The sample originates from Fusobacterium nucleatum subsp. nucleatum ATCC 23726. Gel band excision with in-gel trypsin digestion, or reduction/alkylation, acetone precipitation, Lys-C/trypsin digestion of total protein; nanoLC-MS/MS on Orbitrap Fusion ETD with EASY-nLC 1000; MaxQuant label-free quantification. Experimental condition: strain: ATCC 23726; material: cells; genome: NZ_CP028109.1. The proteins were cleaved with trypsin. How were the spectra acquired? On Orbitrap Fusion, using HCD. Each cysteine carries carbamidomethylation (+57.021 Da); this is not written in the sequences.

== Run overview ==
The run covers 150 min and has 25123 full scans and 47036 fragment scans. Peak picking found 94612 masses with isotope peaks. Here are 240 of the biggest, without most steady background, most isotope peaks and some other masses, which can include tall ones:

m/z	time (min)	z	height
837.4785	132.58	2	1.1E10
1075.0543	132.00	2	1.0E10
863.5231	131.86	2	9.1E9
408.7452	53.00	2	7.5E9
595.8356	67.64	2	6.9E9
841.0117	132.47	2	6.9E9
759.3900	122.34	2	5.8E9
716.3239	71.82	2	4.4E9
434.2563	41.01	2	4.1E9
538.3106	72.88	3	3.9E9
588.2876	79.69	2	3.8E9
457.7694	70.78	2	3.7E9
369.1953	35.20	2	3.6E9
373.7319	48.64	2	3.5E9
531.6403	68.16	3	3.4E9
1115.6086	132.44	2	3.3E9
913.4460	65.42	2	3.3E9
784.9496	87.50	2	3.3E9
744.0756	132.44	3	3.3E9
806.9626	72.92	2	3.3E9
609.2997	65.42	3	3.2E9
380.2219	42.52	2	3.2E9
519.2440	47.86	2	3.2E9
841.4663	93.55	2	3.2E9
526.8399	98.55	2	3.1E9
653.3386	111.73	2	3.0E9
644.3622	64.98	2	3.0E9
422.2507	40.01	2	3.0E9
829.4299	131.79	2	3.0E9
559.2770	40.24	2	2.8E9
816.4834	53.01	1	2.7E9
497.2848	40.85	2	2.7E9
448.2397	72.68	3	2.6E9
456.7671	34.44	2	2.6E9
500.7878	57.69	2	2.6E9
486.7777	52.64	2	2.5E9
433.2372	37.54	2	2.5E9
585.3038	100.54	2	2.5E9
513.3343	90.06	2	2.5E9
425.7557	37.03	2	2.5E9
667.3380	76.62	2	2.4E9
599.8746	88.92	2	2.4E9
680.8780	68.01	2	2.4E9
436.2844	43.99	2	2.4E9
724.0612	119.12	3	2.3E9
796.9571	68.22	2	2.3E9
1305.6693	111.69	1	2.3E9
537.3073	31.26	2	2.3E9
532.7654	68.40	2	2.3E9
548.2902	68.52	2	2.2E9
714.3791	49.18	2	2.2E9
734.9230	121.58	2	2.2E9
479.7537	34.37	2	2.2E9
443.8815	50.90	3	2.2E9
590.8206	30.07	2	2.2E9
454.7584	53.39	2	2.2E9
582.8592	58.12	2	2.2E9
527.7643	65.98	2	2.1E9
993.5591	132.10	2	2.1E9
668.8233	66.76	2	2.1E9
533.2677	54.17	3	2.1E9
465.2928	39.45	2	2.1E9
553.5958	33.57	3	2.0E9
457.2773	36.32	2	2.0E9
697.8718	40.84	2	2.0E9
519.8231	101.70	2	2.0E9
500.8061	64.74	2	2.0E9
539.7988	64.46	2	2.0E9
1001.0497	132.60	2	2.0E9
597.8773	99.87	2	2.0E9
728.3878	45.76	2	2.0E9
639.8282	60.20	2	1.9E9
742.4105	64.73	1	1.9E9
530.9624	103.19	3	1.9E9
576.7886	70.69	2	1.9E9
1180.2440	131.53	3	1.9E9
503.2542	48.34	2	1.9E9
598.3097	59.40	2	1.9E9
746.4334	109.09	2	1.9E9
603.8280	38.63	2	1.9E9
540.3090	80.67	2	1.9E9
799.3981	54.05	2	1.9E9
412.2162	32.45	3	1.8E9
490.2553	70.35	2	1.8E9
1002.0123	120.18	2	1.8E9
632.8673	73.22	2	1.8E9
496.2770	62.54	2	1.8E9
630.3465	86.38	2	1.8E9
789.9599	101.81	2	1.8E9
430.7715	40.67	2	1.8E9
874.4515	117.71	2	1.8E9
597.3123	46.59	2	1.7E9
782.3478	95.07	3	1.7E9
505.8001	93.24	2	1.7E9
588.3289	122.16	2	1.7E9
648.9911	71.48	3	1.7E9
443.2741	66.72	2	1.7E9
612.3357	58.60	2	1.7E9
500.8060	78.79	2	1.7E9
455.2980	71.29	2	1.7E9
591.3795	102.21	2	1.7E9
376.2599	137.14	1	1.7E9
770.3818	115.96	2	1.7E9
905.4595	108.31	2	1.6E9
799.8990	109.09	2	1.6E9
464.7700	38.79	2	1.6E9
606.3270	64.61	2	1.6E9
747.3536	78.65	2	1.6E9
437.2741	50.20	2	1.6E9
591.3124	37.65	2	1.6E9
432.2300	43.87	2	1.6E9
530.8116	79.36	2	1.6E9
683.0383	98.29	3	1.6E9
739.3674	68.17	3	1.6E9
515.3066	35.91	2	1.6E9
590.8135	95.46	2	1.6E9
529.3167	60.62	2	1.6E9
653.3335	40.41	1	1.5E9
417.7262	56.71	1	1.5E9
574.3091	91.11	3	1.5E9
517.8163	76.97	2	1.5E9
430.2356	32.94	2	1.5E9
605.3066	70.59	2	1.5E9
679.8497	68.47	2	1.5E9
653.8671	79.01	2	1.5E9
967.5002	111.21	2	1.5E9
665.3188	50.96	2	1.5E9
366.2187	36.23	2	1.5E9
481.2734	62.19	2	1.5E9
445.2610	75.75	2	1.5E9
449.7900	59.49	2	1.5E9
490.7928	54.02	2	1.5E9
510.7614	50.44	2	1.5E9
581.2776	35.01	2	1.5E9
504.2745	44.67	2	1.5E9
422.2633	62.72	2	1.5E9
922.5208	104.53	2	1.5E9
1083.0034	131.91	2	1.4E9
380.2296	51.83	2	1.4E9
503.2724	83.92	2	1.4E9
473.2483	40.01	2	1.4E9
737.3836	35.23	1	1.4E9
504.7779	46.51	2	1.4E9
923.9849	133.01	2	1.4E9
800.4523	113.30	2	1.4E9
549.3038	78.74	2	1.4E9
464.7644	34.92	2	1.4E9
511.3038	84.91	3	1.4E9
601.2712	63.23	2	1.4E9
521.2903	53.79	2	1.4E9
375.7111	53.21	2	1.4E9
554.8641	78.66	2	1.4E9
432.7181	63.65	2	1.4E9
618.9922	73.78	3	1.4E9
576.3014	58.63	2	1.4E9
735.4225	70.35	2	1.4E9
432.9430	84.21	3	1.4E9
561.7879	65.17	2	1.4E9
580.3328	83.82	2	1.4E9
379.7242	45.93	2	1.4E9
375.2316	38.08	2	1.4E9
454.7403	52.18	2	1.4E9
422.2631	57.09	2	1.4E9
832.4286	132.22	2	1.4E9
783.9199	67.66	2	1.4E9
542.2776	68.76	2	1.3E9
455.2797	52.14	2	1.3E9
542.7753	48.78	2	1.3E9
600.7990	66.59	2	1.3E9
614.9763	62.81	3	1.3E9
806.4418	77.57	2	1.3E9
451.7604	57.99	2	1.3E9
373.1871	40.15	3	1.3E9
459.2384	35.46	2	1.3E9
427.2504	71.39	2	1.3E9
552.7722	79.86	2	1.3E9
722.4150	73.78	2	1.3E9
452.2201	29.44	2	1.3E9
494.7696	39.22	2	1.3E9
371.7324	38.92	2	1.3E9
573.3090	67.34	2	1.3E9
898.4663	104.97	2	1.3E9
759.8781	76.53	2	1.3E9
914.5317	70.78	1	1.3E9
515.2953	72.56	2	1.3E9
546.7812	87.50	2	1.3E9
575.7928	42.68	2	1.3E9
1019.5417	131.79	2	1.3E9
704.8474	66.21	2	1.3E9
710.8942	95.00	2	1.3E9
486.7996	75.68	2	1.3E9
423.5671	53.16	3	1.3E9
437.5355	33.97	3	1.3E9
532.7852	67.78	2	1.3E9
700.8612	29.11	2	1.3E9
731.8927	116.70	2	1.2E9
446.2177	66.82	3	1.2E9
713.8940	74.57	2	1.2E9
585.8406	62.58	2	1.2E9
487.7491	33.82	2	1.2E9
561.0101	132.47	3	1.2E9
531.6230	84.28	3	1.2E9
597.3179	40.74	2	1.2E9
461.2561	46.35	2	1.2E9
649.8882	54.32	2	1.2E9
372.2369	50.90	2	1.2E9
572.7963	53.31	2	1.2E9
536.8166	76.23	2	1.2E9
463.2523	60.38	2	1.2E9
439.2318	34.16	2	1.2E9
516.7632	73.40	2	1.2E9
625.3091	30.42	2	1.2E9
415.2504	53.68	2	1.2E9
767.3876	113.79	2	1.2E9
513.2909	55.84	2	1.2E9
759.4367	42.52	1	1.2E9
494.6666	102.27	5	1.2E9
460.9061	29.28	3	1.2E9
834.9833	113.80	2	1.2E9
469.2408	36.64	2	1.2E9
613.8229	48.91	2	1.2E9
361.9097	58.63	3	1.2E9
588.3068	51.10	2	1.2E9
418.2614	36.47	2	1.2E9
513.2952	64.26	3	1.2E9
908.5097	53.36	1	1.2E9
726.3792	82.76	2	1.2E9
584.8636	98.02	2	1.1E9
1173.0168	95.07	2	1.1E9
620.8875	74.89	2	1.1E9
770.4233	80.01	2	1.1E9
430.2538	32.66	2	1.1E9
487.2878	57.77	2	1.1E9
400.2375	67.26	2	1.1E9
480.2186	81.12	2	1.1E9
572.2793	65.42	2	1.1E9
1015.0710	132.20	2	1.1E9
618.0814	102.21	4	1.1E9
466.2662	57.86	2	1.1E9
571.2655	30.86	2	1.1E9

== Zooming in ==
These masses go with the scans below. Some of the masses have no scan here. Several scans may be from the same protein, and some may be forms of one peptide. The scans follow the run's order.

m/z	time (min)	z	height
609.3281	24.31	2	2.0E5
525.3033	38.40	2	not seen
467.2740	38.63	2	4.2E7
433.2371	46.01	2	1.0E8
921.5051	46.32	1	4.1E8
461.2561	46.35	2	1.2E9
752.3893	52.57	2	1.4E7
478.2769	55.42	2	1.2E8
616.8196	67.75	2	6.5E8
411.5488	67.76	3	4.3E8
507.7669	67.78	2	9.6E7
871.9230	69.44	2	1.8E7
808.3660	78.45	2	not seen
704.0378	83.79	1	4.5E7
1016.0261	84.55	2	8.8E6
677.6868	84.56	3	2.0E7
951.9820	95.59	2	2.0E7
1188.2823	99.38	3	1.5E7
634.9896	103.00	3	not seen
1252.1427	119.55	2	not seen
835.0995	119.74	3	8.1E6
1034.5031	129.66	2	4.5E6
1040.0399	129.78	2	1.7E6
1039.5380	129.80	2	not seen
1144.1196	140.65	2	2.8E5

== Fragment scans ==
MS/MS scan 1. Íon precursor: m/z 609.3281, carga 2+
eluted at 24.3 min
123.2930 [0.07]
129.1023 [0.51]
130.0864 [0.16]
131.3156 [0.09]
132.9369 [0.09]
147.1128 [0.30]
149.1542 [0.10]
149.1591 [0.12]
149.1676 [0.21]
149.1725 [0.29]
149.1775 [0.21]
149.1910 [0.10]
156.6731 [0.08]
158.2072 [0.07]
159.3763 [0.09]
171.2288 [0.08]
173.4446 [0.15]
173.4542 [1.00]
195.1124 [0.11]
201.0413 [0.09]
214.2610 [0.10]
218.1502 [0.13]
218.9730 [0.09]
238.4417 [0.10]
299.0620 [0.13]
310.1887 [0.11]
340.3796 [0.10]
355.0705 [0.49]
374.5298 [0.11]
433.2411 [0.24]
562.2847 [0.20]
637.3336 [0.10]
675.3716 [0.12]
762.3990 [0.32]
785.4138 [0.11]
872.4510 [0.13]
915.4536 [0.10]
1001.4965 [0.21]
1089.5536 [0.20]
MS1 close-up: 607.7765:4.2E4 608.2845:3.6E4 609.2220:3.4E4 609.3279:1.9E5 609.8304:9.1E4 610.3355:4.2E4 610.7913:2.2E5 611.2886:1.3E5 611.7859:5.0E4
Best candidate: KAQQSLESQAK (99%)
From: Outer membrane protein (HMPREF0397_1767, D5REY2)
Matched peaks:
123.2930 [0.07] [?]
129.1023 [0.51] [y(1)-H2O+]
130.0864 [0.16] [y(1)-NH3+]
131.3156 [0.09] [?]
132.9369 [0.09] [?]
147.1128 [0.30] [y(1)+]
149.1542 [0.10] [?]
149.1591 [0.12] [?]
149.1676 [0.21] [?]
149.1725 [0.29] [?]
149.1775 [0.21] [?]
149.1910 [0.10] [?]
156.6731 [0.08] [?]
158.2072 [0.07] [?]
159.3763 [0.09] [?]
171.2288 [0.08] [?]
173.4446 [0.15] [?]
173.4542 [1.00] [?]
195.1124 [0.11] [?]
201.0413 [0.09] [?]
214.2610 [0.10] [?]
218.1502 [0.13] [y(2)+]
218.9730 [0.09] [?]
238.4417 [0.10] [?]
299.0620 [0.13] [?]
310.1887 [0.11] [b(3)-H2O+]
340.3796 [0.10] [?]
355.0705 [0.49] [?]
374.5298 [0.11] [?]
433.2411 [0.24] [y(4)+]
562.2847 [0.20] [y(5)+]
637.3336 [0.10] [?]
675.3716 [0.12] [y(6)+]
762.3990 [0.32] [y(7)+]
785.4138 [0.11] [b(7)+]
872.4510 [0.13] [b(8)+]
915.4536 [0.10] [?]
1001.4965 [0.21] [y(9)-NH3+]
1089.5536 [0.20] [y(10)+]

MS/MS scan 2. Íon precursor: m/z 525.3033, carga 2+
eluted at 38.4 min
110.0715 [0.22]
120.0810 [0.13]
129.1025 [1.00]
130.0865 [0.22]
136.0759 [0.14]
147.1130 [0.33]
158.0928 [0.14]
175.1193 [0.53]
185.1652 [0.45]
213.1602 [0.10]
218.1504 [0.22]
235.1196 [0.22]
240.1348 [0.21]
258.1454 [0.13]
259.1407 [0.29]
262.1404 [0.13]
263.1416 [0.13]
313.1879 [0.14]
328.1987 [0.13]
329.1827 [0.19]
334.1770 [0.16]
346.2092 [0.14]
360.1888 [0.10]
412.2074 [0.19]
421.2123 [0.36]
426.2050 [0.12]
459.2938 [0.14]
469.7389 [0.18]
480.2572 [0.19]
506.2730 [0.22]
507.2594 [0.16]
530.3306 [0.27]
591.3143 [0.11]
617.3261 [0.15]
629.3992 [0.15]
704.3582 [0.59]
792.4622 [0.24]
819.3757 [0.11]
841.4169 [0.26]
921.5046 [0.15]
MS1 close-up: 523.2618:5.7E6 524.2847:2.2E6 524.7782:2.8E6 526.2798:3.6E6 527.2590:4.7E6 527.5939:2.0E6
Best candidate: KEYVALQAK (99%)
From: Outer membrane protein (HMPREF0397_1767, D5REY2)
Matched peaks:
110.0715 [0.22] [?]
120.0810 [0.13] [?]
129.1025 [1.00] [y(1)-H2O+]
130.0865 [0.22] [y(1)-NH3+]
136.0759 [0.14] [immonium Y]
147.1130 [0.33] [y(1)+]
158.0928 [0.14] [?]
175.1193 [0.53] [?]
185.1652 [0.45] [?]
213.1602 [0.10] [?]
218.1504 [0.22] [y(2)+]
235.1196 [0.22] [?]
240.1348 [0.21] [b(2)-H2O+]
258.1454 [0.13] [b(2)+]
259.1407 [0.29] [?]
262.1404 [0.13] [?]
263.1416 [0.13] [?]
313.1879 [0.14] [internal ALQ]
328.1987 [0.13] [y(3)-H2O+]
329.1827 [0.19] [y(3)-NH3+]
334.1770 [0.16] [internal YVA]
346.2092 [0.14] [y(3)+]
360.1888 [0.10] [?]
412.2074 [0.19] [?]
421.2123 [0.36] [b(3)+]
426.2050 [0.12] [?]
459.2938 [0.14] [y(4)+]
469.7389 [0.18] [?]
480.2572 [0.19] [?]
506.2730 [0.22] [?]
507.2594 [0.16] [?]
530.3306 [0.27] [y(5)+]
591.3143 [0.11] [b(5)+]
617.3261 [0.15] [?]
629.3992 [0.15] [y(6)+]
704.3582 [0.59] [?]
792.4622 [0.24] [y(7)+]
819.3757 [0.11] [?]
841.4169 [0.26] [?]
921.5046 [0.15] [y(8)+]

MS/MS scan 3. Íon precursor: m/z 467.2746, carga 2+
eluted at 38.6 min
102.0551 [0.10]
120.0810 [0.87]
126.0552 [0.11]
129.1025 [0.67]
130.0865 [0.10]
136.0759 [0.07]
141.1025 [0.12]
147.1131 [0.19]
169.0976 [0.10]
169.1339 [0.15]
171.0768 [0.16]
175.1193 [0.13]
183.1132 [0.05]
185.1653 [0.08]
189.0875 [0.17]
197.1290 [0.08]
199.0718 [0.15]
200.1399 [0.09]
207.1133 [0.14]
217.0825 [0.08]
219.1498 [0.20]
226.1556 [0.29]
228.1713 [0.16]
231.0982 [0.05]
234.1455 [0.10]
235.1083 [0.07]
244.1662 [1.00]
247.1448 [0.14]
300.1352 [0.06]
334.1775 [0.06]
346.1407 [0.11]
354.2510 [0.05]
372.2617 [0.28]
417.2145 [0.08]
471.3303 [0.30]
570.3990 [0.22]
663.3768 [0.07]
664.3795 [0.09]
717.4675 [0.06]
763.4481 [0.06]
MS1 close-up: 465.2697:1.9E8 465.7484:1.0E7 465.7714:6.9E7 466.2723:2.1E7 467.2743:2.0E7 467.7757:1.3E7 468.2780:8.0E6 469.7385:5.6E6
Best candidate: ESFVVKPK (99%)
From: Biotin-dependent carboxylase domain protein (HMPREF0397_1183, D5RD98)
Matched peaks:
102.0551 [0.10] [a(1)+]
120.0810 [0.87] [immonium F]
126.0552 [0.11] [?]
129.1025 [0.67] [y(1)-H2O+]
130.0865 [0.10] [y(1)-NH3+]
136.0759 [0.07] [?]
141.1025 [0.12] [?]
147.1131 [0.19] [y(1)+]
169.0976 [0.10] [?]
169.1339 [0.15] [?]
171.0768 [0.16] [?]
175.1193 [0.13] [?]
183.1132 [0.05] [?]
185.1653 [0.08] [?]
189.0875 [0.17] [a(2)+]
197.1290 [0.08] [?]
199.0718 [0.15] [b(2)-H2O+]
200.1399 [0.09] [?]
207.1133 [0.14] [internal SF-CO]
217.0825 [0.08] [b(2)+]
219.1498 [0.20] [internal FV-CO]
226.1556 [0.29] [y(2)-H2O+]
228.1713 [0.16] [internal VK]
231.0982 [0.05] [?]
234.1455 [0.10] [?]
235.1083 [0.07] [internal SF]
244.1662 [1.00] [y(2)+]
247.1448 [0.14] [internal FV]
300.1352 [0.06] [?]
334.1775 [0.06] [internal SFV]
346.1407 [0.11] [b(3)-H2O+]
354.2510 [0.05] [y(3)-H2O+]
372.2617 [0.28] [y(3)+]
417.2145 [0.08] [?]
471.3303 [0.30] [y(4)+]
570.3990 [0.22] [y(5)+]
663.3768 [0.07] [?]
664.3795 [0.09] [?]
717.4675 [0.06] [y(6)+]
763.4481 [0.06] [?]

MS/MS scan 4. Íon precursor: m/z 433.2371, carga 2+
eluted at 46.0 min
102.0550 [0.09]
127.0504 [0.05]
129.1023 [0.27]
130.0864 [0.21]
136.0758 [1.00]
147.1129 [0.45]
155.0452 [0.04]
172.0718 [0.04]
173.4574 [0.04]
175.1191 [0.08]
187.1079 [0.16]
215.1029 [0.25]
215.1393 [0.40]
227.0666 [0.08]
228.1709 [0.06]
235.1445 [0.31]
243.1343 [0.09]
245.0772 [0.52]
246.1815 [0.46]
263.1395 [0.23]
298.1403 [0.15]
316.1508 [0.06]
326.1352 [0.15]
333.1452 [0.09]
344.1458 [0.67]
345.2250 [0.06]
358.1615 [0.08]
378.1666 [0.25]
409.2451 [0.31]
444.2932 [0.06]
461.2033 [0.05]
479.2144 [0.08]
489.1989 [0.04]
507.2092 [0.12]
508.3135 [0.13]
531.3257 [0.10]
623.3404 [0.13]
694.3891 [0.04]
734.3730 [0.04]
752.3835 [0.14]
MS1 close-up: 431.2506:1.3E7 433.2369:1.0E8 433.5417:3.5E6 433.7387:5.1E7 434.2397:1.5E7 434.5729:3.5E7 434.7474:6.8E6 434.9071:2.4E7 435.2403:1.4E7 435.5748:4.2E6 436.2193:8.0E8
Best candidate: IEDVYVK (99%)
From: Outer membrane protein (HMPREF0397_1767, D5REY2)
Matched peaks:
102.0550 [0.09] [immonium E]
127.0504 [0.05] [?]
129.1023 [0.27] [y(1)-H2O+]
130.0864 [0.21] [y(1)-NH3+]
136.0758 [1.00] [immonium Y]
147.1129 [0.45] [y(1)+]
155.0452 [0.04] [?]
172.0718 [0.04] [?]
173.4574 [0.04] [?]
175.1191 [0.08] [?]
187.1079 [0.16] [internal DV-CO]
215.1029 [0.25] [internal DV]
215.1393 [0.40] [a(2)+]
227.0666 [0.08] [internal ED-H2O]
228.1709 [0.06] [y(2)-H2O+]
235.1445 [0.31] [internal VY-CO]
243.1343 [0.09] [b(2)+]
245.0772 [0.52] [internal ED]
246.1815 [0.46] [y(2)+]
263.1395 [0.23] [internal VY]
298.1403 [0.15] [?]
316.1508 [0.06] [?]
326.1352 [0.15] [internal EDV-H2O]
333.1452 [0.09] [?]
344.1458 [0.67] [internal EDV]
345.2250 [0.06] [?]
358.1615 [0.08] [b(3)+]
378.1666 [0.25] [internal DVY]
409.2451 [0.31] [y(3)+]
444.2932 [0.06] [?]
461.2033 [0.05] [?]
479.2144 [0.08] [?]
489.1989 [0.04] [?]
507.2092 [0.12] [internal EDVY]
508.3135 [0.13] [y(4)+]
531.3257 [0.10] [?]
623.3404 [0.13] [y(5)+]
694.3891 [0.04] [?]
734.3730 [0.04] [y(6)-H2O+]
752.3835 [0.14] [y(6)+]
Probable second peptide in the scan: GNYSVGLR (2+, m/z 433.23): b(2)+ 172.07, y(1)+ 175.12, y(3)+ 345.23, y(4)+ 444.29, y(5)+ 531.33, y(6)+ 694.39

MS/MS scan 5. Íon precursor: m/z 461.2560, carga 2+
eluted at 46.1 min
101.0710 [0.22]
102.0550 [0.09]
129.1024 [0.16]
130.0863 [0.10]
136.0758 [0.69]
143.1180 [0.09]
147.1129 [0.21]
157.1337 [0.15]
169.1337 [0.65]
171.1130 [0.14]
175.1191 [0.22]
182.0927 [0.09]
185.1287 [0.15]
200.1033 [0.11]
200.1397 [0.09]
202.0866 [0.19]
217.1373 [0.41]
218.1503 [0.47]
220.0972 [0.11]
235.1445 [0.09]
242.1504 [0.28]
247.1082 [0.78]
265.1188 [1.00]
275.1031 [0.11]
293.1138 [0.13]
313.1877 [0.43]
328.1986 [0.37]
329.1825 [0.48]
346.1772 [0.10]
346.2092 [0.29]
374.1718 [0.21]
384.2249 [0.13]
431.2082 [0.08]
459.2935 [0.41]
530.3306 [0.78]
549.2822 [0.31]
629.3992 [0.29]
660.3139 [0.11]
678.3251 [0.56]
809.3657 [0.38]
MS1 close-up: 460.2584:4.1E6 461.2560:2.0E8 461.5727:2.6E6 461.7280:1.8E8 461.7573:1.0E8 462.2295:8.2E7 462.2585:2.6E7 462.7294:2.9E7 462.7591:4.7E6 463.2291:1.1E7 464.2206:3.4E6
Relative to scan 2, this peptide measures about 128.09 Da lighter. Recurring here: scan 2's y(1)+, y(2)+, y(3)+, y(4)+, y(5)+ and y(6)+. Shifted by that mass: scan 2's b(3)+ to 293.11 (b(2)+ here).
Best candidate: EYVALQAK (99%)
From: Outer membrane protein (HMPREF0397_1767, D5REY2)
Matched peaks:
101.0710 [0.22] [immonium Q]
102.0550 [0.09] [a(1)+]
129.1024 [0.16] [y(1)-H2O+]
130.0863 [0.10] [y(1)-NH3+]
136.0758 [0.69] [immonium Y]
143.1180 [0.09] [internal VA-CO]
147.1129 [0.21] [y(1)+]
157.1337 [0.15] [internal AL-CO]
169.1337 [0.65] [?]
171.1130 [0.14] [internal VA]
175.1191 [0.22] [?]
182.0927 [0.09] [?]
185.1287 [0.15] [internal AL]
200.1033 [0.11] [internal QA]
200.1397 [0.09] [y(2)-H2O+]
202.0866 [0.19] [?]
217.1373 [0.41] [?]
218.1503 [0.47] [y(2)+]
220.0972 [0.11] [?]
235.1445 [0.09] [?]
242.1504 [0.28] [internal LQ]
247.1082 [0.78] [?]
265.1188 [1.00] [a(2)+]
275.1031 [0.11] [b(2)-H2O+]
293.1138 [0.13] [b(2)+]
313.1877 [0.43] [internal ALQ]
328.1986 [0.37] [y(3)-H2O+]
329.1825 [0.48] [y(3)-NH3+]
346.1772 [0.10] [?]
346.2092 [0.29] [y(3)+]
374.1718 [0.21] [b(3)-H2O+]
384.2249 [0.13] [internal ALQA]
431.2082 [0.08] [?]
459.2935 [0.41] [y(4)+]
530.3306 [0.78] [y(5)+]
549.2822 [0.31] [?]
629.3992 [0.29] [y(6)+]
660.3139 [0.11] [?]
678.3251 [0.56] [?]
809.3657 [0.38] [?]

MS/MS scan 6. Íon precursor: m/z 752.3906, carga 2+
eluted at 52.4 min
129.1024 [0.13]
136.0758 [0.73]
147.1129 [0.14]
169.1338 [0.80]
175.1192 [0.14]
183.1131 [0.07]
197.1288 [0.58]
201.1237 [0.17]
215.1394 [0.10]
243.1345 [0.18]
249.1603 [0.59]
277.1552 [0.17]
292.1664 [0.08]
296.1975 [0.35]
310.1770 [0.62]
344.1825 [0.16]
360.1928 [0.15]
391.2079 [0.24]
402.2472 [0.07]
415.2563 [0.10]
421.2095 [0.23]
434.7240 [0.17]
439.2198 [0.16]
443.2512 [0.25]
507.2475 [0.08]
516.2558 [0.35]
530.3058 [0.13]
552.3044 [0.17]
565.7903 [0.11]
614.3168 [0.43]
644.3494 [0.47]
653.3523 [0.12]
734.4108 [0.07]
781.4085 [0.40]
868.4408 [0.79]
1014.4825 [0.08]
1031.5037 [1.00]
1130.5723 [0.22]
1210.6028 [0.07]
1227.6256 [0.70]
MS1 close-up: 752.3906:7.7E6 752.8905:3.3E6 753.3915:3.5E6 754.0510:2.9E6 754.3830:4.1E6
Best candidate: YLPVYSHNQNIR (99%)
From: Biotin-dependent carboxylase domain protein (HMPREF0397_1183, D5RD98)
Matched peaks:
129.1024 [0.13] [?]
136.0758 [0.73] [immonium Y]
147.1129 [0.14] [?]
169.1338 [0.80] [internal PV-CO]
175.1192 [0.14] [y(1)+]
183.1131 [0.07] [?]
197.1288 [0.58] [internal PV]
201.1237 [0.17] [?]
215.1394 [0.10] [?]
243.1345 [0.18] [?]
249.1603 [0.59] [a(2)+]
277.1552 [0.17] [b(2)+]
292.1664 [0.08] [?]
296.1975 [0.35] [?]
310.1770 [0.62] [?]
344.1825 [0.16] [?]
360.1928 [0.15] [internal PVY]
391.2079 [0.24] [y(6)++]
402.2472 [0.07] [y(3)+]
415.2563 [0.10] [?]
421.2095 [0.23] [?]
434.7240 [0.17] [y(7)++]
439.2198 [0.16] [?]
443.2512 [0.25] [?]
507.2475 [0.08] [y(8)-H2O++]
516.2558 [0.35] [y(8)++]
530.3058 [0.13] [y(4)+]
552.3044 [0.17] [?]
565.7903 [0.11] [y(9)++]
614.3168 [0.43] [y(10)++]
644.3494 [0.47] [y(5)+]
653.3523 [0.12] [?]
734.4108 [0.07] [?]
781.4085 [0.40] [y(6)+]
868.4408 [0.79] [y(7)+]
1014.4825 [0.08] [y(8)-NH3+]
1031.5037 [1.00] [y(8)+]
1130.5723 [0.22] [y(9)+]
1210.6028 [0.07] [y(10)-NH3+]
1227.6256 [0.70] [y(10)+]

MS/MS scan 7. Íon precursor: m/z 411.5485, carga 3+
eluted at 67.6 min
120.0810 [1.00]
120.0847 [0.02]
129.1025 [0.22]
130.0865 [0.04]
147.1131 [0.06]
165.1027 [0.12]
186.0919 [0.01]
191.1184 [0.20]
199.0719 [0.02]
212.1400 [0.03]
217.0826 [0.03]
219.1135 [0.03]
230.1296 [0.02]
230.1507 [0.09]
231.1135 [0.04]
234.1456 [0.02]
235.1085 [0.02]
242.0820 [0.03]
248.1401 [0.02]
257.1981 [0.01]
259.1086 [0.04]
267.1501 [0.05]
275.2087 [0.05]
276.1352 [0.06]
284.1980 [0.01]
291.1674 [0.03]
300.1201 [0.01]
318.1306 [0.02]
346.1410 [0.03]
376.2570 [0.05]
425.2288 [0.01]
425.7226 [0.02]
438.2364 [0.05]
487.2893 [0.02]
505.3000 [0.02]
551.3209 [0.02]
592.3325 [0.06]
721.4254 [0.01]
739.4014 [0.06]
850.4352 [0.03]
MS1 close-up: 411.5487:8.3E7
Best candidate: AFFQFSETKK (99%)
From: Outer membrane protein (HMPREF0397_1767, D5REY2)
Matched peaks:
120.0810 [1.00] [immonium F]
120.0847 [0.02] [?]
129.1025 [0.22] [y(1)-H2O+]
130.0865 [0.04] [y(1)-NH3+]
147.1131 [0.06] [y(1)+]
165.1027 [0.12] [?]
186.0919 [0.01] [?]
191.1184 [0.20] [a(2)+]
199.0719 [0.02] [internal SE-H2O]
212.1400 [0.03] [internal TK-H2O]
217.0826 [0.03] [internal SE]
219.1135 [0.03] [b(2)+]
230.1296 [0.02] [?]
230.1507 [0.09] [internal TK]
231.1135 [0.04] [?]
234.1456 [0.02] [?]
235.1085 [0.02] [internal FS]
242.0820 [0.03] [?]
248.1401 [0.02] [internal FQ-CO]
257.1981 [0.01] [y(2)-H2O+]
259.1086 [0.04] [?]
267.1501 [0.05] [?]
275.2087 [0.05] [y(2)+]
276.1352 [0.06] [internal FQ]
284.1980 [0.01] [?]
291.1674 [0.03] [?]
300.1201 [0.01] [internal SET-H2O]
318.1306 [0.02] [internal SET]
346.1410 [0.03] [?]
376.2570 [0.05] [y(3)+]
425.2288 [0.01] [y(7)-H2O++]
425.7226 [0.02] [y(7)-NH3++]
438.2364 [0.05] [?]
487.2893 [0.02] [y(4)-H2O+]
505.3000 [0.02] [y(4)+]
551.3209 [0.02] [?]
592.3325 [0.06] [y(5)+]
721.4254 [0.01] [?]
739.4014 [0.06] [y(6)+]
850.4352 [0.03] [y(7)-NH3+]

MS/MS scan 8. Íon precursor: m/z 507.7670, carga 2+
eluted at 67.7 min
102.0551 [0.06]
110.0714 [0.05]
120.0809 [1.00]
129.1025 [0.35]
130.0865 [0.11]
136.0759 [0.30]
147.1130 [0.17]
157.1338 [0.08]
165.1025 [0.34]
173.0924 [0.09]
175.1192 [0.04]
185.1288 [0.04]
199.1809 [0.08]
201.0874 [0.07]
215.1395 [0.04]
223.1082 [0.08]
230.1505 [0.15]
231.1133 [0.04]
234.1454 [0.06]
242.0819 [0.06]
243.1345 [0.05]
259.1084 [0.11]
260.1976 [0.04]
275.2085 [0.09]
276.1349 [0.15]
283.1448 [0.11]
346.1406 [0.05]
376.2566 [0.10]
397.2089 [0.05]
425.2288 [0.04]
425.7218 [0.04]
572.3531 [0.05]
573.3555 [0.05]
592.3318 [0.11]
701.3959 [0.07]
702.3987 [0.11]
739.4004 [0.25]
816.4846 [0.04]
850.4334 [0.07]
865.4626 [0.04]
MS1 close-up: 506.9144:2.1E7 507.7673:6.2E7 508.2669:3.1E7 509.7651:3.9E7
Relative to scan 7, the neutral mass is about 218.10 Da lighter. The two peak together, so the shorter may have broken off the longer in the ion source. Shared peaks include that scan's y(1)+, y(2)+, y(3)+, y(5)+ and y(6)+.
Best candidate: FQFSETKK (99%)
From: Outer membrane protein (HMPREF0397_1767, D5REY2)
Matched peaks:
102.0551 [0.06] [immonium E]
110.0714 [0.05] [?]
120.0809 [1.00] [immonium F]
129.1025 [0.35] [y(1)-H2O+]
130.0865 [0.11] [y(1)-NH3+]
136.0759 [0.30] [?]
147.1130 [0.17] [y(1)+]
157.1338 [0.08] [?]
165.1025 [0.34] [?]
173.0924 [0.09] [?]
175.1192 [0.04] [?]
185.1288 [0.04] [?]
199.1809 [0.08] [?]
201.0874 [0.07] [?]
215.1395 [0.04] [?]
223.1082 [0.08] [?]
230.1505 [0.15] [internal TK]
231.1133 [0.04] [?]
234.1454 [0.06] [?]
242.0819 [0.06] [?]
243.1345 [0.05] [?]
259.1084 [0.11] [b(2)-NH3+]
260.1976 [0.04] [?]
275.2085 [0.09] [y(2)+]
276.1349 [0.15] [b(2)+]
283.1448 [0.11] [?]
346.1406 [0.05] [?]
376.2566 [0.10] [y(3)+]
397.2089 [0.05] [?]
425.2288 [0.04] [y(7)-H2O++]
425.7218 [0.04] [y(7)-NH3++]
572.3531 [0.05] [?]
573.3555 [0.05] [?]
592.3318 [0.11] [y(5)+]
701.3959 [0.07] [?]
702.3987 [0.11] [?]
739.4004 [0.25] [y(6)+]
816.4846 [0.04] [?]
850.4334 [0.07] [y(7)-NH3+]
865.4626 [0.04] [?]

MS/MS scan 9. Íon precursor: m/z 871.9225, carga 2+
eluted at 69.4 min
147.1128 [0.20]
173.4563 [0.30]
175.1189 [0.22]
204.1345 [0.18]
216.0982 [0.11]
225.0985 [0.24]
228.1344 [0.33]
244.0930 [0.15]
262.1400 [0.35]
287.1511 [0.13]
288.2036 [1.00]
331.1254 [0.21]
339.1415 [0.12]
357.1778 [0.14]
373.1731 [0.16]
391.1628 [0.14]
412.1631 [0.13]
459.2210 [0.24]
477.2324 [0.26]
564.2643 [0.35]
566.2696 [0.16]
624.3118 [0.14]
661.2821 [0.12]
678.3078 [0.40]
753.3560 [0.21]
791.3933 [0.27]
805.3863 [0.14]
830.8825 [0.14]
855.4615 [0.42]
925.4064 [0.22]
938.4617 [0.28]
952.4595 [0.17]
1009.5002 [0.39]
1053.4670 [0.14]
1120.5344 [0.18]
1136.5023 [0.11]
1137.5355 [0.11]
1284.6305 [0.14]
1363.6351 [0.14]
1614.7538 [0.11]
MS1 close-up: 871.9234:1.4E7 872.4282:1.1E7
Best candidate: KSQDFQAFLNSSQDK (99%)
From: Outer membrane protein (HMPREF0397_1767, D5REY2)
Matched peaks:
147.1128 [0.20] [y(1)+]
173.4563 [0.30] [?]
175.1189 [0.22] [?]
204.1345 [0.18] [?]
216.0982 [0.11] [internal SQ]
225.0985 [0.24] [?]
228.1344 [0.33] [internal LN]
244.0930 [0.15] [internal QD]
262.1400 [0.35] [y(2)+]
287.1511 [0.13] [?]
288.2036 [1.00] [?]
331.1254 [0.21] [internal SQD]
339.1415 [0.12] [?]
357.1778 [0.14] [?]
373.1731 [0.16] [y(3)-NH3+]
391.1628 [0.14] [internal QDF]
412.1631 [0.13] [?]
459.2210 [0.24] [b(4)+]
477.2324 [0.26] [y(4)+]
564.2643 [0.35] [y(5)+]
566.2696 [0.16] [?]
624.3118 [0.14] [?]
661.2821 [0.12] [y(6)-NH3+]
678.3078 [0.40] [y(6)+]
753.3560 [0.21] [?]
791.3933 [0.27] [y(7)+]
805.3863 [0.14] [b(7)+]
830.8825 [0.14] [?]
855.4615 [0.42] [?]
925.4064 [0.22] [?]
938.4617 [0.28] [y(8)+]
952.4595 [0.17] [b(8)+]
1009.5002 [0.39] [y(9)+]
1053.4670 [0.14] [?]
1120.5344 [0.18] [y(10)-NH3+]
1136.5023 [0.11] [?]
1137.5355 [0.11] [?]
1284.6305 [0.14] [y(11)+]
1363.6351 [0.14] [?]
1614.7538 [0.11] [y(14)+]

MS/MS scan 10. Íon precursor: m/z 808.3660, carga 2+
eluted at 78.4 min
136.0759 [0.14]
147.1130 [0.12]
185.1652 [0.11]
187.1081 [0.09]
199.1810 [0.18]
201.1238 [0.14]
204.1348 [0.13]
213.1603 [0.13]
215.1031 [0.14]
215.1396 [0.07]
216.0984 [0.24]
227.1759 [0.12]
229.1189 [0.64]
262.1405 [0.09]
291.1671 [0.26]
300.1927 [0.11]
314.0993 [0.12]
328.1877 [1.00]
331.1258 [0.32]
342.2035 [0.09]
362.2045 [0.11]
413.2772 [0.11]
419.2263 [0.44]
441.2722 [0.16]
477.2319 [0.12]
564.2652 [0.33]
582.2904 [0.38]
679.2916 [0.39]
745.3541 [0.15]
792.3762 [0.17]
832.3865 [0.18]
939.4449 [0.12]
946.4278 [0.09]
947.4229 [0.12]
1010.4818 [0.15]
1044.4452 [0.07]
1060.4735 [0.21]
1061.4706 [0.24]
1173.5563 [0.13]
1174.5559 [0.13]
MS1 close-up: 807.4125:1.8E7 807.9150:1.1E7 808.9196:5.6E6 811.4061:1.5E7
Relative to scan 9, the neutral mass is about 127.11 Da lighter. Shared peaks include scan 9's y(1)+, y(2)+, y(4)+ and y(5)+.
Best candidate: SQDFQAFLN(deam)SSQDK (99%)
From: Outer membrane protein (HMPREF0397_1767, D5REY2)
Matched peaks:
136.0759 [0.14] [?]
147.1130 [0.12] [y(1)+]
185.1652 [0.11] [?]
187.1081 [0.09] [?]
199.1810 [0.18] [?]
201.1238 [0.14] [?]
204.1348 [0.13] [?]
213.1603 [0.13] [?]
215.1031 [0.14] [?]
215.1396 [0.07] [?]
216.0984 [0.24] [b(2)+]
227.1759 [0.12] [?]
229.1189 [0.64] [?]
262.1405 [0.09] [y(2)+]
291.1671 [0.26] [?]
300.1927 [0.11] [?]
314.0993 [0.12] [b(3)-NH3+]
328.1877 [1.00] [?]
331.1258 [0.32] [b(3)+]
342.2035 [0.09] [?]
362.2045 [0.11] [?]
413.2772 [0.11] [?]
419.2263 [0.44] [?]
441.2722 [0.16] [?]
477.2319 [0.12] [y(4)+]
564.2652 [0.33] [y(5)+]
582.2904 [0.38] [?]
679.2916 [0.39] [y(6)+]
745.3541 [0.15] [?]
792.3762 [0.17] [y(7)+]
832.3865 [0.18] [?]
939.4449 [0.12] [y(8)+]
946.4278 [0.09] [?]
947.4229 [0.12] [?]
1010.4818 [0.15] [y(9)+]
1044.4452 [0.07] [?]
1060.4735 [0.21] [?]
1061.4706 [0.24] [?]
1173.5563 [0.13] [?]
1174.5559 [0.13] [?]

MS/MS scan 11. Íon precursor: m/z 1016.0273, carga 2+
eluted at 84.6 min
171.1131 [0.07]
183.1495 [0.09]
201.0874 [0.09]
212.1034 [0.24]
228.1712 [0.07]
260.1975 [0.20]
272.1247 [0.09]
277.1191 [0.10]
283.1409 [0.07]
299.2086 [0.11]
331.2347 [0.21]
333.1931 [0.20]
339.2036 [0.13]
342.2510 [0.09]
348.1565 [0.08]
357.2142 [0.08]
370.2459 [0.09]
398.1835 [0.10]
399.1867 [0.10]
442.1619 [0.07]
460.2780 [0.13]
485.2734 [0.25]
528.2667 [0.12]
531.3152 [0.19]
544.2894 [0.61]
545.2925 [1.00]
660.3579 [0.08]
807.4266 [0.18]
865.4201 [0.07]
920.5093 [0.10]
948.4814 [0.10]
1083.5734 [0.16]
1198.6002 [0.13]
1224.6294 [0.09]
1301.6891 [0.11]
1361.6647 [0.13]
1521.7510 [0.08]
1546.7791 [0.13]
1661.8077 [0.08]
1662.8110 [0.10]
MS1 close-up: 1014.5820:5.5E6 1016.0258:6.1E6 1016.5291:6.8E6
Best candidate: KVAADGKYDYIFEAEALK (99%)
From: Outer membrane protein (HMPREF0397_1767, D5REY2)
Matched peaks:
171.1131 [0.07] [?]
183.1495 [0.09] [?]
201.0874 [0.09] [?]
212.1034 [0.24] [?]
228.1712 [0.07] [b(2)+]
260.1975 [0.20] [y(2)+]
272.1247 [0.09] [internal AEA]
277.1191 [0.10] [?]
283.1409 [0.07] [?]
299.2086 [0.11] [b(3)+]
331.2347 [0.21] [y(3)+]
333.1931 [0.20] [?]
339.2036 [0.13] [?]
342.2510 [0.09] [a(4)+]
348.1565 [0.08] [internal FEA]
357.2142 [0.08] [?]
370.2459 [0.09] [b(4)+]
398.1835 [0.10] [?]
399.1867 [0.10] [?]
442.1619 [0.07] [internal YDY]
460.2780 [0.13] [y(4)+]
485.2734 [0.25] [b(5)+]
528.2667 [0.12] [?]
531.3152 [0.19] [y(5)+]
544.2894 [0.61] [?]
545.2925 [1.00] [?]
660.3579 [0.08] [y(6)+]
807.4266 [0.18] [y(7)+]
865.4201 [0.07] [?]
920.5093 [0.10] [y(8)+]
948.4814 [0.10] [b(9)+]
1083.5734 [0.16] [y(9)+]
1198.6002 [0.13] [y(10)+]
1224.6294 [0.09] [b(11)+]
1301.6891 [0.11] [?]
1361.6647 [0.13] [y(11)+]
1521.7510 [0.08] [?]
1546.7791 [0.13] [y(13)+]
1661.8077 [0.08] [y(14)+]
1662.8110 [0.10] [y(14)+ iso1]

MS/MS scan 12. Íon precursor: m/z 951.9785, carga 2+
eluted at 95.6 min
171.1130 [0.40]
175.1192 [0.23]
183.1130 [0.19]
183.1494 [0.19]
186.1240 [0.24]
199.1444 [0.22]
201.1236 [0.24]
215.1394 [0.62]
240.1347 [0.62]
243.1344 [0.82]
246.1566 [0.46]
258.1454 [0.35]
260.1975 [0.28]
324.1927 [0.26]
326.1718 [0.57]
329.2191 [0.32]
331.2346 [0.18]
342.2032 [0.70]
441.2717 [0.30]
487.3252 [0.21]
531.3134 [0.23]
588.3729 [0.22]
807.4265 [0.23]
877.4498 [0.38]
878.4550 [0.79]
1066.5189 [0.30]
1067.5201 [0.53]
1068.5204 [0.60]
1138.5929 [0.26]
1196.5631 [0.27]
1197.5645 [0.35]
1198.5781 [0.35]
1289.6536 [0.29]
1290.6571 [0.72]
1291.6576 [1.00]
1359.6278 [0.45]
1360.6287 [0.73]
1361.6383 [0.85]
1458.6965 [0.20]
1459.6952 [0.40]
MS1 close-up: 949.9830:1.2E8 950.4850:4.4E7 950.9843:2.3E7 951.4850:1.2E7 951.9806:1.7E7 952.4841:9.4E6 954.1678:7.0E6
Compared with scan 11, the neutral mass is about 128.10 Da lighter. Shared peaks include that scan's y(2)+, y(3)+, y(5)+ and y(7)+. Shifted by that mass: that scan's b(3)+ to 171.11 (b(2)+ here).
Best candidate: VAADGKYDYIFEAEALK (90%)
From: Outer membrane protein (HMPREF0397_1767, D5REY2)
Matched peaks:
171.1130 [0.40] [b(2)+]
175.1192 [0.23] [?]
183.1130 [0.19] [?]
183.1494 [0.19] [?]
186.1240 [0.24] [?]
199.1444 [0.22] [?]
201.1236 [0.24] [?]
215.1394 [0.62] [?]
240.1347 [0.62] [?]
243.1344 [0.82] [?]
246.1566 [0.46] [?]
258.1454 [0.35] [?]
260.1975 [0.28] [y(2)+]
324.1927 [0.26] [?]
326.1718 [0.57] [?]
329.2191 [0.32] [?]
331.2346 [0.18] [y(3)+]
342.2032 [0.70] [?]
441.2717 [0.30] [?]
487.3252 [0.21] [?]
531.3134 [0.23] [y(5)+]
588.3729 [0.22] [?]
807.4265 [0.23] [y(7)+]
877.4498 [0.38] [?]
878.4550 [0.79] [?]
1066.5189 [0.30] [?]
1067.5201 [0.53] [?]
1068.5204 [0.60] [?]
1138.5929 [0.26] [?]
1196.5631 [0.27] [?]
1197.5645 [0.35] [?]
1198.5781 [0.35] [?]
1289.6536 [0.29] [?]
1290.6571 [0.72] [?]
1291.6576 [1.00] [?]
1359.6278 [0.45] [?]
1360.6287 [0.73] [?]
1361.6383 [0.85] [?]
1458.6965 [0.20] [?]
1459.6952 [0.40] [?]

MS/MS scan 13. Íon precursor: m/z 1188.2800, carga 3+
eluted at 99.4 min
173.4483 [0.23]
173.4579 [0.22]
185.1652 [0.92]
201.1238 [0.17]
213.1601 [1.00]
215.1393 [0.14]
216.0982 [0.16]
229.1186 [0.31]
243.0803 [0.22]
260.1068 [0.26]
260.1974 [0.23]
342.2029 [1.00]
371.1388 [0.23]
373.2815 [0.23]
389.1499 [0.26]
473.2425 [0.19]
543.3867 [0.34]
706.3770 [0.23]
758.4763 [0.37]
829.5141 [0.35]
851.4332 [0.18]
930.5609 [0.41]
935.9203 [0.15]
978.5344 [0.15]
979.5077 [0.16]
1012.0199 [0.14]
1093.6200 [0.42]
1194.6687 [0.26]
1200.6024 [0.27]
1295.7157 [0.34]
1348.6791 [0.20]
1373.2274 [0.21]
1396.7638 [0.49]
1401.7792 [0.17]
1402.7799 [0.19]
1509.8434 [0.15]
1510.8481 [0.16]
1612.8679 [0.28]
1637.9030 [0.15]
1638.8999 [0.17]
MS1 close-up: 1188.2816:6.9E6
Best candidate: unidentified
Some peaks fit a peptide that may have been co-isolated: LVEMQSEGGAAGTVHGSLQAGALTTTYTASQGLLLK (3+, m/z 1187.61): b(2)+ 213.16, y(2)+ 260.20, b(3)+ 342.20, y(3)+ 373.28, b(4)+ 473.24, y(5)+ 543.39, y(7)+ 758.48, y(8)+ 829.51, y(9)+ 930.56, y(10)+ 1093.62, y(11)+ 1194.67, y(12)+ 1295.72, y(13)+ 1396.76, y(14)+ 1509.84, y(16)+ 1637.90

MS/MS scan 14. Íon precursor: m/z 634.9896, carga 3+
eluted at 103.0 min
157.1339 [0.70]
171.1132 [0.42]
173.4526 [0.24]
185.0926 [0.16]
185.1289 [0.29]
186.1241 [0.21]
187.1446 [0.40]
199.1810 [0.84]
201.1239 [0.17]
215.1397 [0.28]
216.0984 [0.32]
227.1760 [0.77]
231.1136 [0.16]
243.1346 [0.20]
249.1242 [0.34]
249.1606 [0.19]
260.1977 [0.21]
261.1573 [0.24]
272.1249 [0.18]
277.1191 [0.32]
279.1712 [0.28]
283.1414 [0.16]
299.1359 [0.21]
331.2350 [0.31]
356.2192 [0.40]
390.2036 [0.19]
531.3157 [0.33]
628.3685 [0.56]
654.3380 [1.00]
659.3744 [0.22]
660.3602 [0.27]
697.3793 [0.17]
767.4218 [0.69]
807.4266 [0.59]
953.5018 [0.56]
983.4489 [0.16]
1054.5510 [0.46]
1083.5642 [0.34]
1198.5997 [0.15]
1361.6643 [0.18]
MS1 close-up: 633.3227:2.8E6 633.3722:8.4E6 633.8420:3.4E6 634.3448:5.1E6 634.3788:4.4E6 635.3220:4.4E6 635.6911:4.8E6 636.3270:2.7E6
The same neutral mass as scan 12, in a different charge state, but 7 min later. Shared peaks include scan 12's b(2)+, y(2)+, y(3)+, y(5)+ and y(7)+.
Best candidate: VAADGKYDYIFEAEALK (99%)
From: Outer membrane protein (HMPREF0397_1767, D5REY2)
Matched peaks:
157.1339 [0.70] [?]
171.1132 [0.42] [b(2)+]
173.4526 [0.24] [?]
185.0926 [0.16] [?]
185.1289 [0.29] [?]
186.1241 [0.21] [?]
187.1446 [0.40] [?]
199.1810 [0.84] [?]
201.1239 [0.17] [?]
215.1397 [0.28] [?]
216.0984 [0.32] [?]
227.1760 [0.77] [?]
231.1136 [0.16] [?]
243.1346 [0.20] [?]
249.1242 [0.34] [?]
249.1606 [0.19] [?]
260.1977 [0.21] [y(2)+]
261.1573 [0.24] [?]
272.1249 [0.18] [internal AEA]
277.1191 [0.32] [?]
279.1712 [0.28] [?]
283.1414 [0.16] [?]
299.1359 [0.21] [?]
331.2350 [0.31] [y(3)+]
356.2192 [0.40] [?]
390.2036 [0.19] [internal IFE]
531.3157 [0.33] [y(5)+]
628.3685 [0.56] [?]
654.3380 [1.00] [?]
659.3744 [0.22] [?]
660.3602 [0.27] [y(6)+]
697.3793 [0.17] [?]
767.4218 [0.69] [?]
807.4266 [0.59] [y(7)+]
953.5018 [0.56] [?]
983.4489 [0.16] [b(9)+]
1054.5510 [0.46] [?]
1083.5642 [0.34] [?]
1198.5997 [0.15] [y(10)+]
1361.6643 [0.18] [y(11)+]

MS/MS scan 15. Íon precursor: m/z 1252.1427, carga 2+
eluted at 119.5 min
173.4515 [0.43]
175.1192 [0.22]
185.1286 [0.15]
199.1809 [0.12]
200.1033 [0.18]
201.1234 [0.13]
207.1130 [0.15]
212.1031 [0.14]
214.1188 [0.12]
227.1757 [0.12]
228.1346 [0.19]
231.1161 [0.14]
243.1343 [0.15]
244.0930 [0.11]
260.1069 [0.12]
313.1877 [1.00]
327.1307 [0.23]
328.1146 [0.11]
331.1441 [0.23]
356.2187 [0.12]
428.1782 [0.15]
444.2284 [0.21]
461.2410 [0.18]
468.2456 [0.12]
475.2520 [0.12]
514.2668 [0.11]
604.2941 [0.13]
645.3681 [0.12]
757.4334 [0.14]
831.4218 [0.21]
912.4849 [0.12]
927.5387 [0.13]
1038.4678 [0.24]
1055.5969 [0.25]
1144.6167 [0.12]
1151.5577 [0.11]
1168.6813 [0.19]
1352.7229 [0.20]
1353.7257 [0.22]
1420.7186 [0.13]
Best candidate: LAQMVPNDTIEFSLINIEEAQK (90%)
From: Biotin-dependent carboxylase domain protein (HMPREF0397_1183, D5RD98)
Matched peaks:
173.4515 [0.43] [?]
175.1192 [0.22] [?]
185.1286 [0.15] [b(2)+]
199.1809 [0.12] [?]
200.1033 [0.18] [?]
201.1234 [0.13] [?]
207.1130 [0.15] [?]
212.1031 [0.14] [?]
214.1188 [0.12] [?]
227.1757 [0.12] [?]
228.1346 [0.19] [?]
231.1161 [0.14] [?]
243.1343 [0.15] [?]
244.0930 [0.11] [?]
260.1069 [0.12] [?]
313.1877 [1.00] [b(3)+]
327.1307 [0.23] [internal PND]
328.1146 [0.11] [?]
331.1441 [0.23] [internal AQM]
356.2187 [0.12] [?]
428.1782 [0.15] [internal PNDT]
444.2284 [0.21] [b(4)+]
461.2410 [0.18] [?]
468.2456 [0.12] [?]
475.2520 [0.12] [y(4)+]
514.2668 [0.11] [?]
604.2941 [0.13] [y(5)+]
645.3681 [0.12] [?]
757.4334 [0.14] [?]
831.4218 [0.21] [y(7)+]
912.4849 [0.12] [?]
927.5387 [0.13] [?]
1038.4678 [0.24] [?]
1055.5969 [0.25] [?]
1144.6167 [0.12] [y(10)+]
1151.5577 [0.11] [?]
1168.6813 [0.19] [?]
1352.7229 [0.20] [?]
1353.7257 [0.22] [?]
1420.7186 [0.13] [?]

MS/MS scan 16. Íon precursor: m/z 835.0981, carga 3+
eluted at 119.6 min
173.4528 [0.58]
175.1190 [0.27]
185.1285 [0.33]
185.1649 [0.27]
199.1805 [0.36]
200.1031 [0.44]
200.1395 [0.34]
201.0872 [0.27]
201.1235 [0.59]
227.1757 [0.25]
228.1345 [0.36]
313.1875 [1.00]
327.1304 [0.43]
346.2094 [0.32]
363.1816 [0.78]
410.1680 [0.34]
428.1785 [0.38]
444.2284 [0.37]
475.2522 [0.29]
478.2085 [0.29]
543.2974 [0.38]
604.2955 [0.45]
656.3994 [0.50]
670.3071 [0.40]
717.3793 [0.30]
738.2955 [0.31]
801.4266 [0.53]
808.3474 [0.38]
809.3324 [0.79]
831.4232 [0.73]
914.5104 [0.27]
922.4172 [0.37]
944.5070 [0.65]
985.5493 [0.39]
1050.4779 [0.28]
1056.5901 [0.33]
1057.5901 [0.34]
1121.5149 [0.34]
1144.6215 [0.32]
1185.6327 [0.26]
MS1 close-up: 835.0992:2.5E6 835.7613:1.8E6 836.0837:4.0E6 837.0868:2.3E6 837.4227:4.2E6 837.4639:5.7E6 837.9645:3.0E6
The same neutral mass as scan 15, at another charge and at about the same time. Recurring here: scan 15's b(2)+, b(3)+, b(4)+, y(4)+, y(5)+, y(7)+ and y(10)+.
Best candidate: LAQMVPNDTIEFSLINIEEAQK (99%)
From: Biotin-dependent carboxylase domain protein (HMPREF0397_1183, D5RD98)
Matched peaks:
173.4528 [0.58] [?]
175.1190 [0.27] [?]
185.1285 [0.33] [b(2)+]
185.1649 [0.27] [?]
199.1805 [0.36] [?]
200.1031 [0.44] [?]
200.1395 [0.34] [?]
201.0872 [0.27] [?]
201.1235 [0.59] [?]
227.1757 [0.25] [?]
228.1345 [0.36] [?]
313.1875 [1.00] [b(3)+]
327.1304 [0.43] [internal PND]
346.2094 [0.32] [y(3)+]
363.1816 [0.78] [?]
410.1680 [0.34] [?]
428.1785 [0.38] [internal PNDT]
444.2284 [0.37] [b(4)+]
475.2522 [0.29] [y(4)+]
478.2085 [0.29] [?]
543.2974 [0.38] [b(5)+]
604.2955 [0.45] [y(5)+]
656.3994 [0.50] [?]
670.3071 [0.40] [internal PNDTIE]
717.3793 [0.30] [y(6)+]
738.2955 [0.31] [?]
801.4266 [0.53] [?]
808.3474 [0.38] [?]
809.3324 [0.79] [?]
831.4232 [0.73] [y(7)+]
914.5104 [0.27] [?]
922.4172 [0.37] [?]
944.5070 [0.65] [y(8)+]
985.5493 [0.39] [?]
1050.4779 [0.28] [?]
1056.5901 [0.33] [?]
1057.5901 [0.34] [y(9)+]
1121.5149 [0.34] [?]
1144.6215 [0.32] [y(10)+]
1185.6327 [0.26] [?]

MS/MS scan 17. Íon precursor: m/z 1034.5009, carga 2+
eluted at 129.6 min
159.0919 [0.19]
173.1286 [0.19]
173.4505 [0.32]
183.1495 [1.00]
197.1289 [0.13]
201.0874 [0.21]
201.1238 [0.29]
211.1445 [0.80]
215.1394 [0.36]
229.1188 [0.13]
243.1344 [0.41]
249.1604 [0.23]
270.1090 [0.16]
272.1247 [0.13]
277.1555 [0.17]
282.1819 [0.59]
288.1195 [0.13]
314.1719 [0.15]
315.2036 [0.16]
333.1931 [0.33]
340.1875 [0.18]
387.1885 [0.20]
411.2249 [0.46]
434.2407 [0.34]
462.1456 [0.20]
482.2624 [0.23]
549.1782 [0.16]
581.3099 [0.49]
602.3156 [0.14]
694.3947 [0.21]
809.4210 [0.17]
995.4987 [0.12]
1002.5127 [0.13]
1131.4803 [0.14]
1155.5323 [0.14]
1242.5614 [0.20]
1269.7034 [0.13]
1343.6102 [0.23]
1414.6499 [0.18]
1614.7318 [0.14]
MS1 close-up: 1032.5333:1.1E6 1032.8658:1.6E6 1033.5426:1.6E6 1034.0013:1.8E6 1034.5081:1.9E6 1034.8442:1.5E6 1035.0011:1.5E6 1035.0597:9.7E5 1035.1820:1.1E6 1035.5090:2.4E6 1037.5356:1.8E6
Best candidate: unidentified
Some peaks fit a peptide that may have been co-isolated: LEPLAEATSCWDIFTWK (2+, m/z 1034.00): b(2)+ 243.13, y(2)+ 333.19, b(3)+ 340.19, y(3)+ 434.24, y(4)+ 581.31, y(5)+ 694.39, y(6)+ 809.42, y(7)+ 995.50, y(8)+ 1155.53, y(9)+ 1242.56, y(10)+ 1343.61, y(11)+ 1414.65, y(13)+ 1614.73

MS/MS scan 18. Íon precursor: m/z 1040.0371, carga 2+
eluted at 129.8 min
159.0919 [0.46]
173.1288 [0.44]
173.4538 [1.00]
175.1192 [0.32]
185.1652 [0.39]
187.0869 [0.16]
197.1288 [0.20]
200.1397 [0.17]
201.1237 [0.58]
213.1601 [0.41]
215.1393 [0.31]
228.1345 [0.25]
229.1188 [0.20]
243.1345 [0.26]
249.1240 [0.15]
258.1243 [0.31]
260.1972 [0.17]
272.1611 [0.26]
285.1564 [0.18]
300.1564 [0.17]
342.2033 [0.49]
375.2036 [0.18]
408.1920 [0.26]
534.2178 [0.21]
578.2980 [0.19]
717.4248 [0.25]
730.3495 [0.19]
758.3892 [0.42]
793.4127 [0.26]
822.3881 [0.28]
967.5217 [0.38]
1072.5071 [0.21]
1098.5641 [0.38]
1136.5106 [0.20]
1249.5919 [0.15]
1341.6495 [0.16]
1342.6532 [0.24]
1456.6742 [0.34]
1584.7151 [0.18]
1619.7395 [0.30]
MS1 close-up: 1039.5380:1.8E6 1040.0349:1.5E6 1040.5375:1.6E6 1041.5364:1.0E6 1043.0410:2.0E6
Best candidate: VLEIFNLLAENPM(ox)GLTCK isolated at M+1 (85%)
From: Transcriptional regulator, IclR family, C-terminal domain protein (HMPREF0397_0447, D5RB62)
Matched peaks:
159.0919 [0.46] [?]
173.1288 [0.44] [?]
173.4538 [1.00] [?]
175.1192 [0.32] [?]
185.1652 [0.39] [a(2)+]
187.0869 [0.16] [?]
197.1288 [0.20] [?]
200.1397 [0.17] [?]
201.1237 [0.58] [?]
213.1601 [0.41] [b(2)+]
215.1393 [0.31] [?]
228.1345 [0.25] [?]
229.1188 [0.20] [?]
243.1345 [0.26] [?]
249.1240 [0.15] [?]
258.1243 [0.31] [?]
260.1972 [0.17] [?]
272.1611 [0.26] [internal GLT]
285.1564 [0.18] [?]
300.1564 [0.17] [?]
342.2033 [0.49] [b(3)+]
375.2036 [0.18] [internal IFN]
408.1920 [0.26] [y(3)+]
534.2178 [0.21] [?]
578.2980 [0.19] [y(5)+]
717.4248 [0.25] [?]
730.3495 [0.19] [y(13)-NH3++]
758.3892 [0.42] [y(7)-CH4SO+]
793.4127 [0.26] [?]
822.3881 [0.28] [y(7)+]
967.5217 [0.38] [?]
1072.5071 [0.21] [y(10)-CH4SO+]
1098.5641 [0.38] [?]
1136.5106 [0.20] [y(10)+]
1249.5919 [0.15] [y(11)+]
1341.6495 [0.16] [?]
1342.6532 [0.24] [?]
1456.6742 [0.34] [?]
1584.7151 [0.18] [?]
1619.7395 [0.30] [?]

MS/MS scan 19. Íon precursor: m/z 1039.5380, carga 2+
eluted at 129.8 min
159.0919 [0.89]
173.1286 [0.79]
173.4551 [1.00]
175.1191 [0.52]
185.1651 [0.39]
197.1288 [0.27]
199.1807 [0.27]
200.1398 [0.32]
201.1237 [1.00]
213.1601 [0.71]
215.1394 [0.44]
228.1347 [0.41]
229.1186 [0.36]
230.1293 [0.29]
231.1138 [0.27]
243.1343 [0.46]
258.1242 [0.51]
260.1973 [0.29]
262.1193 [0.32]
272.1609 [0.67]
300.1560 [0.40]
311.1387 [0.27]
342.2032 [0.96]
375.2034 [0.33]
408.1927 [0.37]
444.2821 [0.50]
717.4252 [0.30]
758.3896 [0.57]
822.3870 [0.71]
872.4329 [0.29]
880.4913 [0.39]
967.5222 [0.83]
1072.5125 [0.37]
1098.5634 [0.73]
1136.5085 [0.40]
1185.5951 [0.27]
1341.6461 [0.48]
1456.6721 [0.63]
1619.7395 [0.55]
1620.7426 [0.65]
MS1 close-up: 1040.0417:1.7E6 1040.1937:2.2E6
Best candidate: VLEIFNLLAENPM(ox)GLTCK (90%)
From: Transcriptional regulator, IclR family, C-terminal domain protein (HMPREF0397_0447, D5RB62)
Matched peaks:
159.0919 [0.89] [?]
173.1286 [0.79] [?]
173.4551 [1.00] [?]
175.1191 [0.52] [?]
185.1651 [0.39] [a(2)+]
197.1288 [0.27] [?]
199.1807 [0.27] [?]
200.1398 [0.32] [?]
201.1237 [1.00] [?]
213.1601 [0.71] [b(2)+]
215.1394 [0.44] [?]
228.1347 [0.41] [?]
229.1186 [0.36] [?]
230.1293 [0.29] [?]
231.1138 [0.27] [?]
243.1343 [0.46] [?]
258.1242 [0.51] [?]
260.1973 [0.29] [?]
262.1193 [0.32] [?]
272.1609 [0.67] [?]
300.1560 [0.40] [?]
311.1387 [0.27] [?]
342.2032 [0.96] [b(3)+]
375.2034 [0.33] [?]
408.1927 [0.37] [y(3)+]
444.2821 [0.50] [?]
717.4252 [0.30] [?]
758.3896 [0.57] [y(7)-CH4SO+]
822.3870 [0.71] [y(7)+]
872.4329 [0.29] [y(8)-CH4SO+]
880.4913 [0.39] [?]
967.5222 [0.83] [?]
1072.5125 [0.37] [y(10)-CH4SO+]
1098.5634 [0.73] [?]
1136.5085 [0.40] [y(10)+]
1185.5951 [0.27] [y(11)-CH4SO+]
1341.6461 [0.48] [?]
1456.6721 [0.63] [?]
1619.7395 [0.55] [?]
1620.7426 [0.65] [?]
Probable second peptide in the scan: TVAWYDNEMSYTSQLIR (2+, m/z 1038.99): y(1)+ 175.12, b(2)+ 201.12, b(3)+ 272.16, y(6)+ 717.43, y(7)+ 880.49, y(8)+ 967.52, y(9)+ 1098.56, y(11)+ 1341.65, y(12)+ 1456.67, y(13)+ 1619.74

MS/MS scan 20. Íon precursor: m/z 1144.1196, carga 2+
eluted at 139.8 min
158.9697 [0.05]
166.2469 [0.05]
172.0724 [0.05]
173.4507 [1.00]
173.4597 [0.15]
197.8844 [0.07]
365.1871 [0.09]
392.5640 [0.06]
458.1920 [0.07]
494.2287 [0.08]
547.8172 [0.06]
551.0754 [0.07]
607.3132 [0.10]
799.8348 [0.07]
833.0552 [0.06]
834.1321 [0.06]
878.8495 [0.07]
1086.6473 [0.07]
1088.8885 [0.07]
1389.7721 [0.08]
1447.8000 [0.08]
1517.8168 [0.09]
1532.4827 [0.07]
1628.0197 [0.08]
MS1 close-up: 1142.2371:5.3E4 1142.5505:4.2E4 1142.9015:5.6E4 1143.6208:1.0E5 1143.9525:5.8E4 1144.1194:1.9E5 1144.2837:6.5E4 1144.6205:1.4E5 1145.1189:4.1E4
Best candidate: no reliable match

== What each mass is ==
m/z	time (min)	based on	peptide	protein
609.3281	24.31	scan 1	KAQQSLESQAK	Outer membrane protein (D5REY2)
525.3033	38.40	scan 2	KEYVALQAK	Outer membrane protein (D5REY2)
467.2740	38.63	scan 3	ESFVVKPK	Biotin-dependent carboxylase domain protein (D5RD98)
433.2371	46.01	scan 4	IEDVYVK	Outer membrane protein (D5REY2)
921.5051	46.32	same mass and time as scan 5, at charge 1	EYVALQAK	Outer membrane protein (D5REY2)
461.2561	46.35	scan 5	EYVALQAK	Outer membrane protein (D5REY2)
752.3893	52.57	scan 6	YLPVYSHNQNIR	Biotin-dependent carboxylase domain protein (D5RD98)
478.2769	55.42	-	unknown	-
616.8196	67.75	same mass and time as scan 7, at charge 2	AFFQFSETKK	Outer membrane protein (D5REY2)
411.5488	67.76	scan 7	AFFQFSETKK	Outer membrane protein (D5REY2)
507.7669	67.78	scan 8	FQFSETKK	Outer membrane protein (D5REY2)
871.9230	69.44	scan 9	KSQDFQAFLNSSQDK	Outer membrane protein (D5REY2)
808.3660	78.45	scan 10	SQDFQAFLN(deam)SSQDK	Outer membrane protein (D5REY2)
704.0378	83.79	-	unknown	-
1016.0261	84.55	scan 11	KVAADGKYDYIFEAEALK	Outer membrane protein (D5REY2)
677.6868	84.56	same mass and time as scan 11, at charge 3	KVAADGKYDYIFEAEALK	Outer membrane protein (D5REY2)
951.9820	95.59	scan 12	VAADGKYDYIFEAEALK	Outer membrane protein (D5REY2)
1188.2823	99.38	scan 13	unknown	-
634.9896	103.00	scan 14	VAADGKYDYIFEAEALK	Outer membrane protein (D5REY2)
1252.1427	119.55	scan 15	LAQMVPNDTIEFSLINIEEAQK	Biotin-dependent carboxylase domain protein (D5RD98)
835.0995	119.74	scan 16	LAQMVPNDTIEFSLINIEEAQK	Biotin-dependent carboxylase domain protein (D5RD98)
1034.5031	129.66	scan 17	unknown	-
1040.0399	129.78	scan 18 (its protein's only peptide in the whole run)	VLEIFNLLAENPM(ox)GLTCK isolated at M+1	Transcriptional regulator, IclR family, C-terminal domain protein (D5RB62) (rests on one peptide)
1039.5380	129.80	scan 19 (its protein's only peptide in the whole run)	VLEIFNLLAENPM(ox)GLTCK	Transcriptional regulator, IclR family, C-terminal domain protein (D5RB62) (rests on one peptide)
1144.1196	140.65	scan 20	unknown	-

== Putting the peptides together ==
- Scans 1, 2, 4, 5, 7, 8, 9, 10, 11, 12 and 14: 10 peptides of Outer membrane protein (HMPREF0397_1767, D5REY2). These scans cover residues 29-48, 63-71, 86-100, 112-118 and 122-139 of its 157 residues.
- Scans 3, 6, 15 and 16: 3 peptides of Biotin-dependent carboxylase domain protein (HMPREF0397_1183, D5RD98). These scans cover residues 170-181, 275-296 and 310-317 of its 336 residues.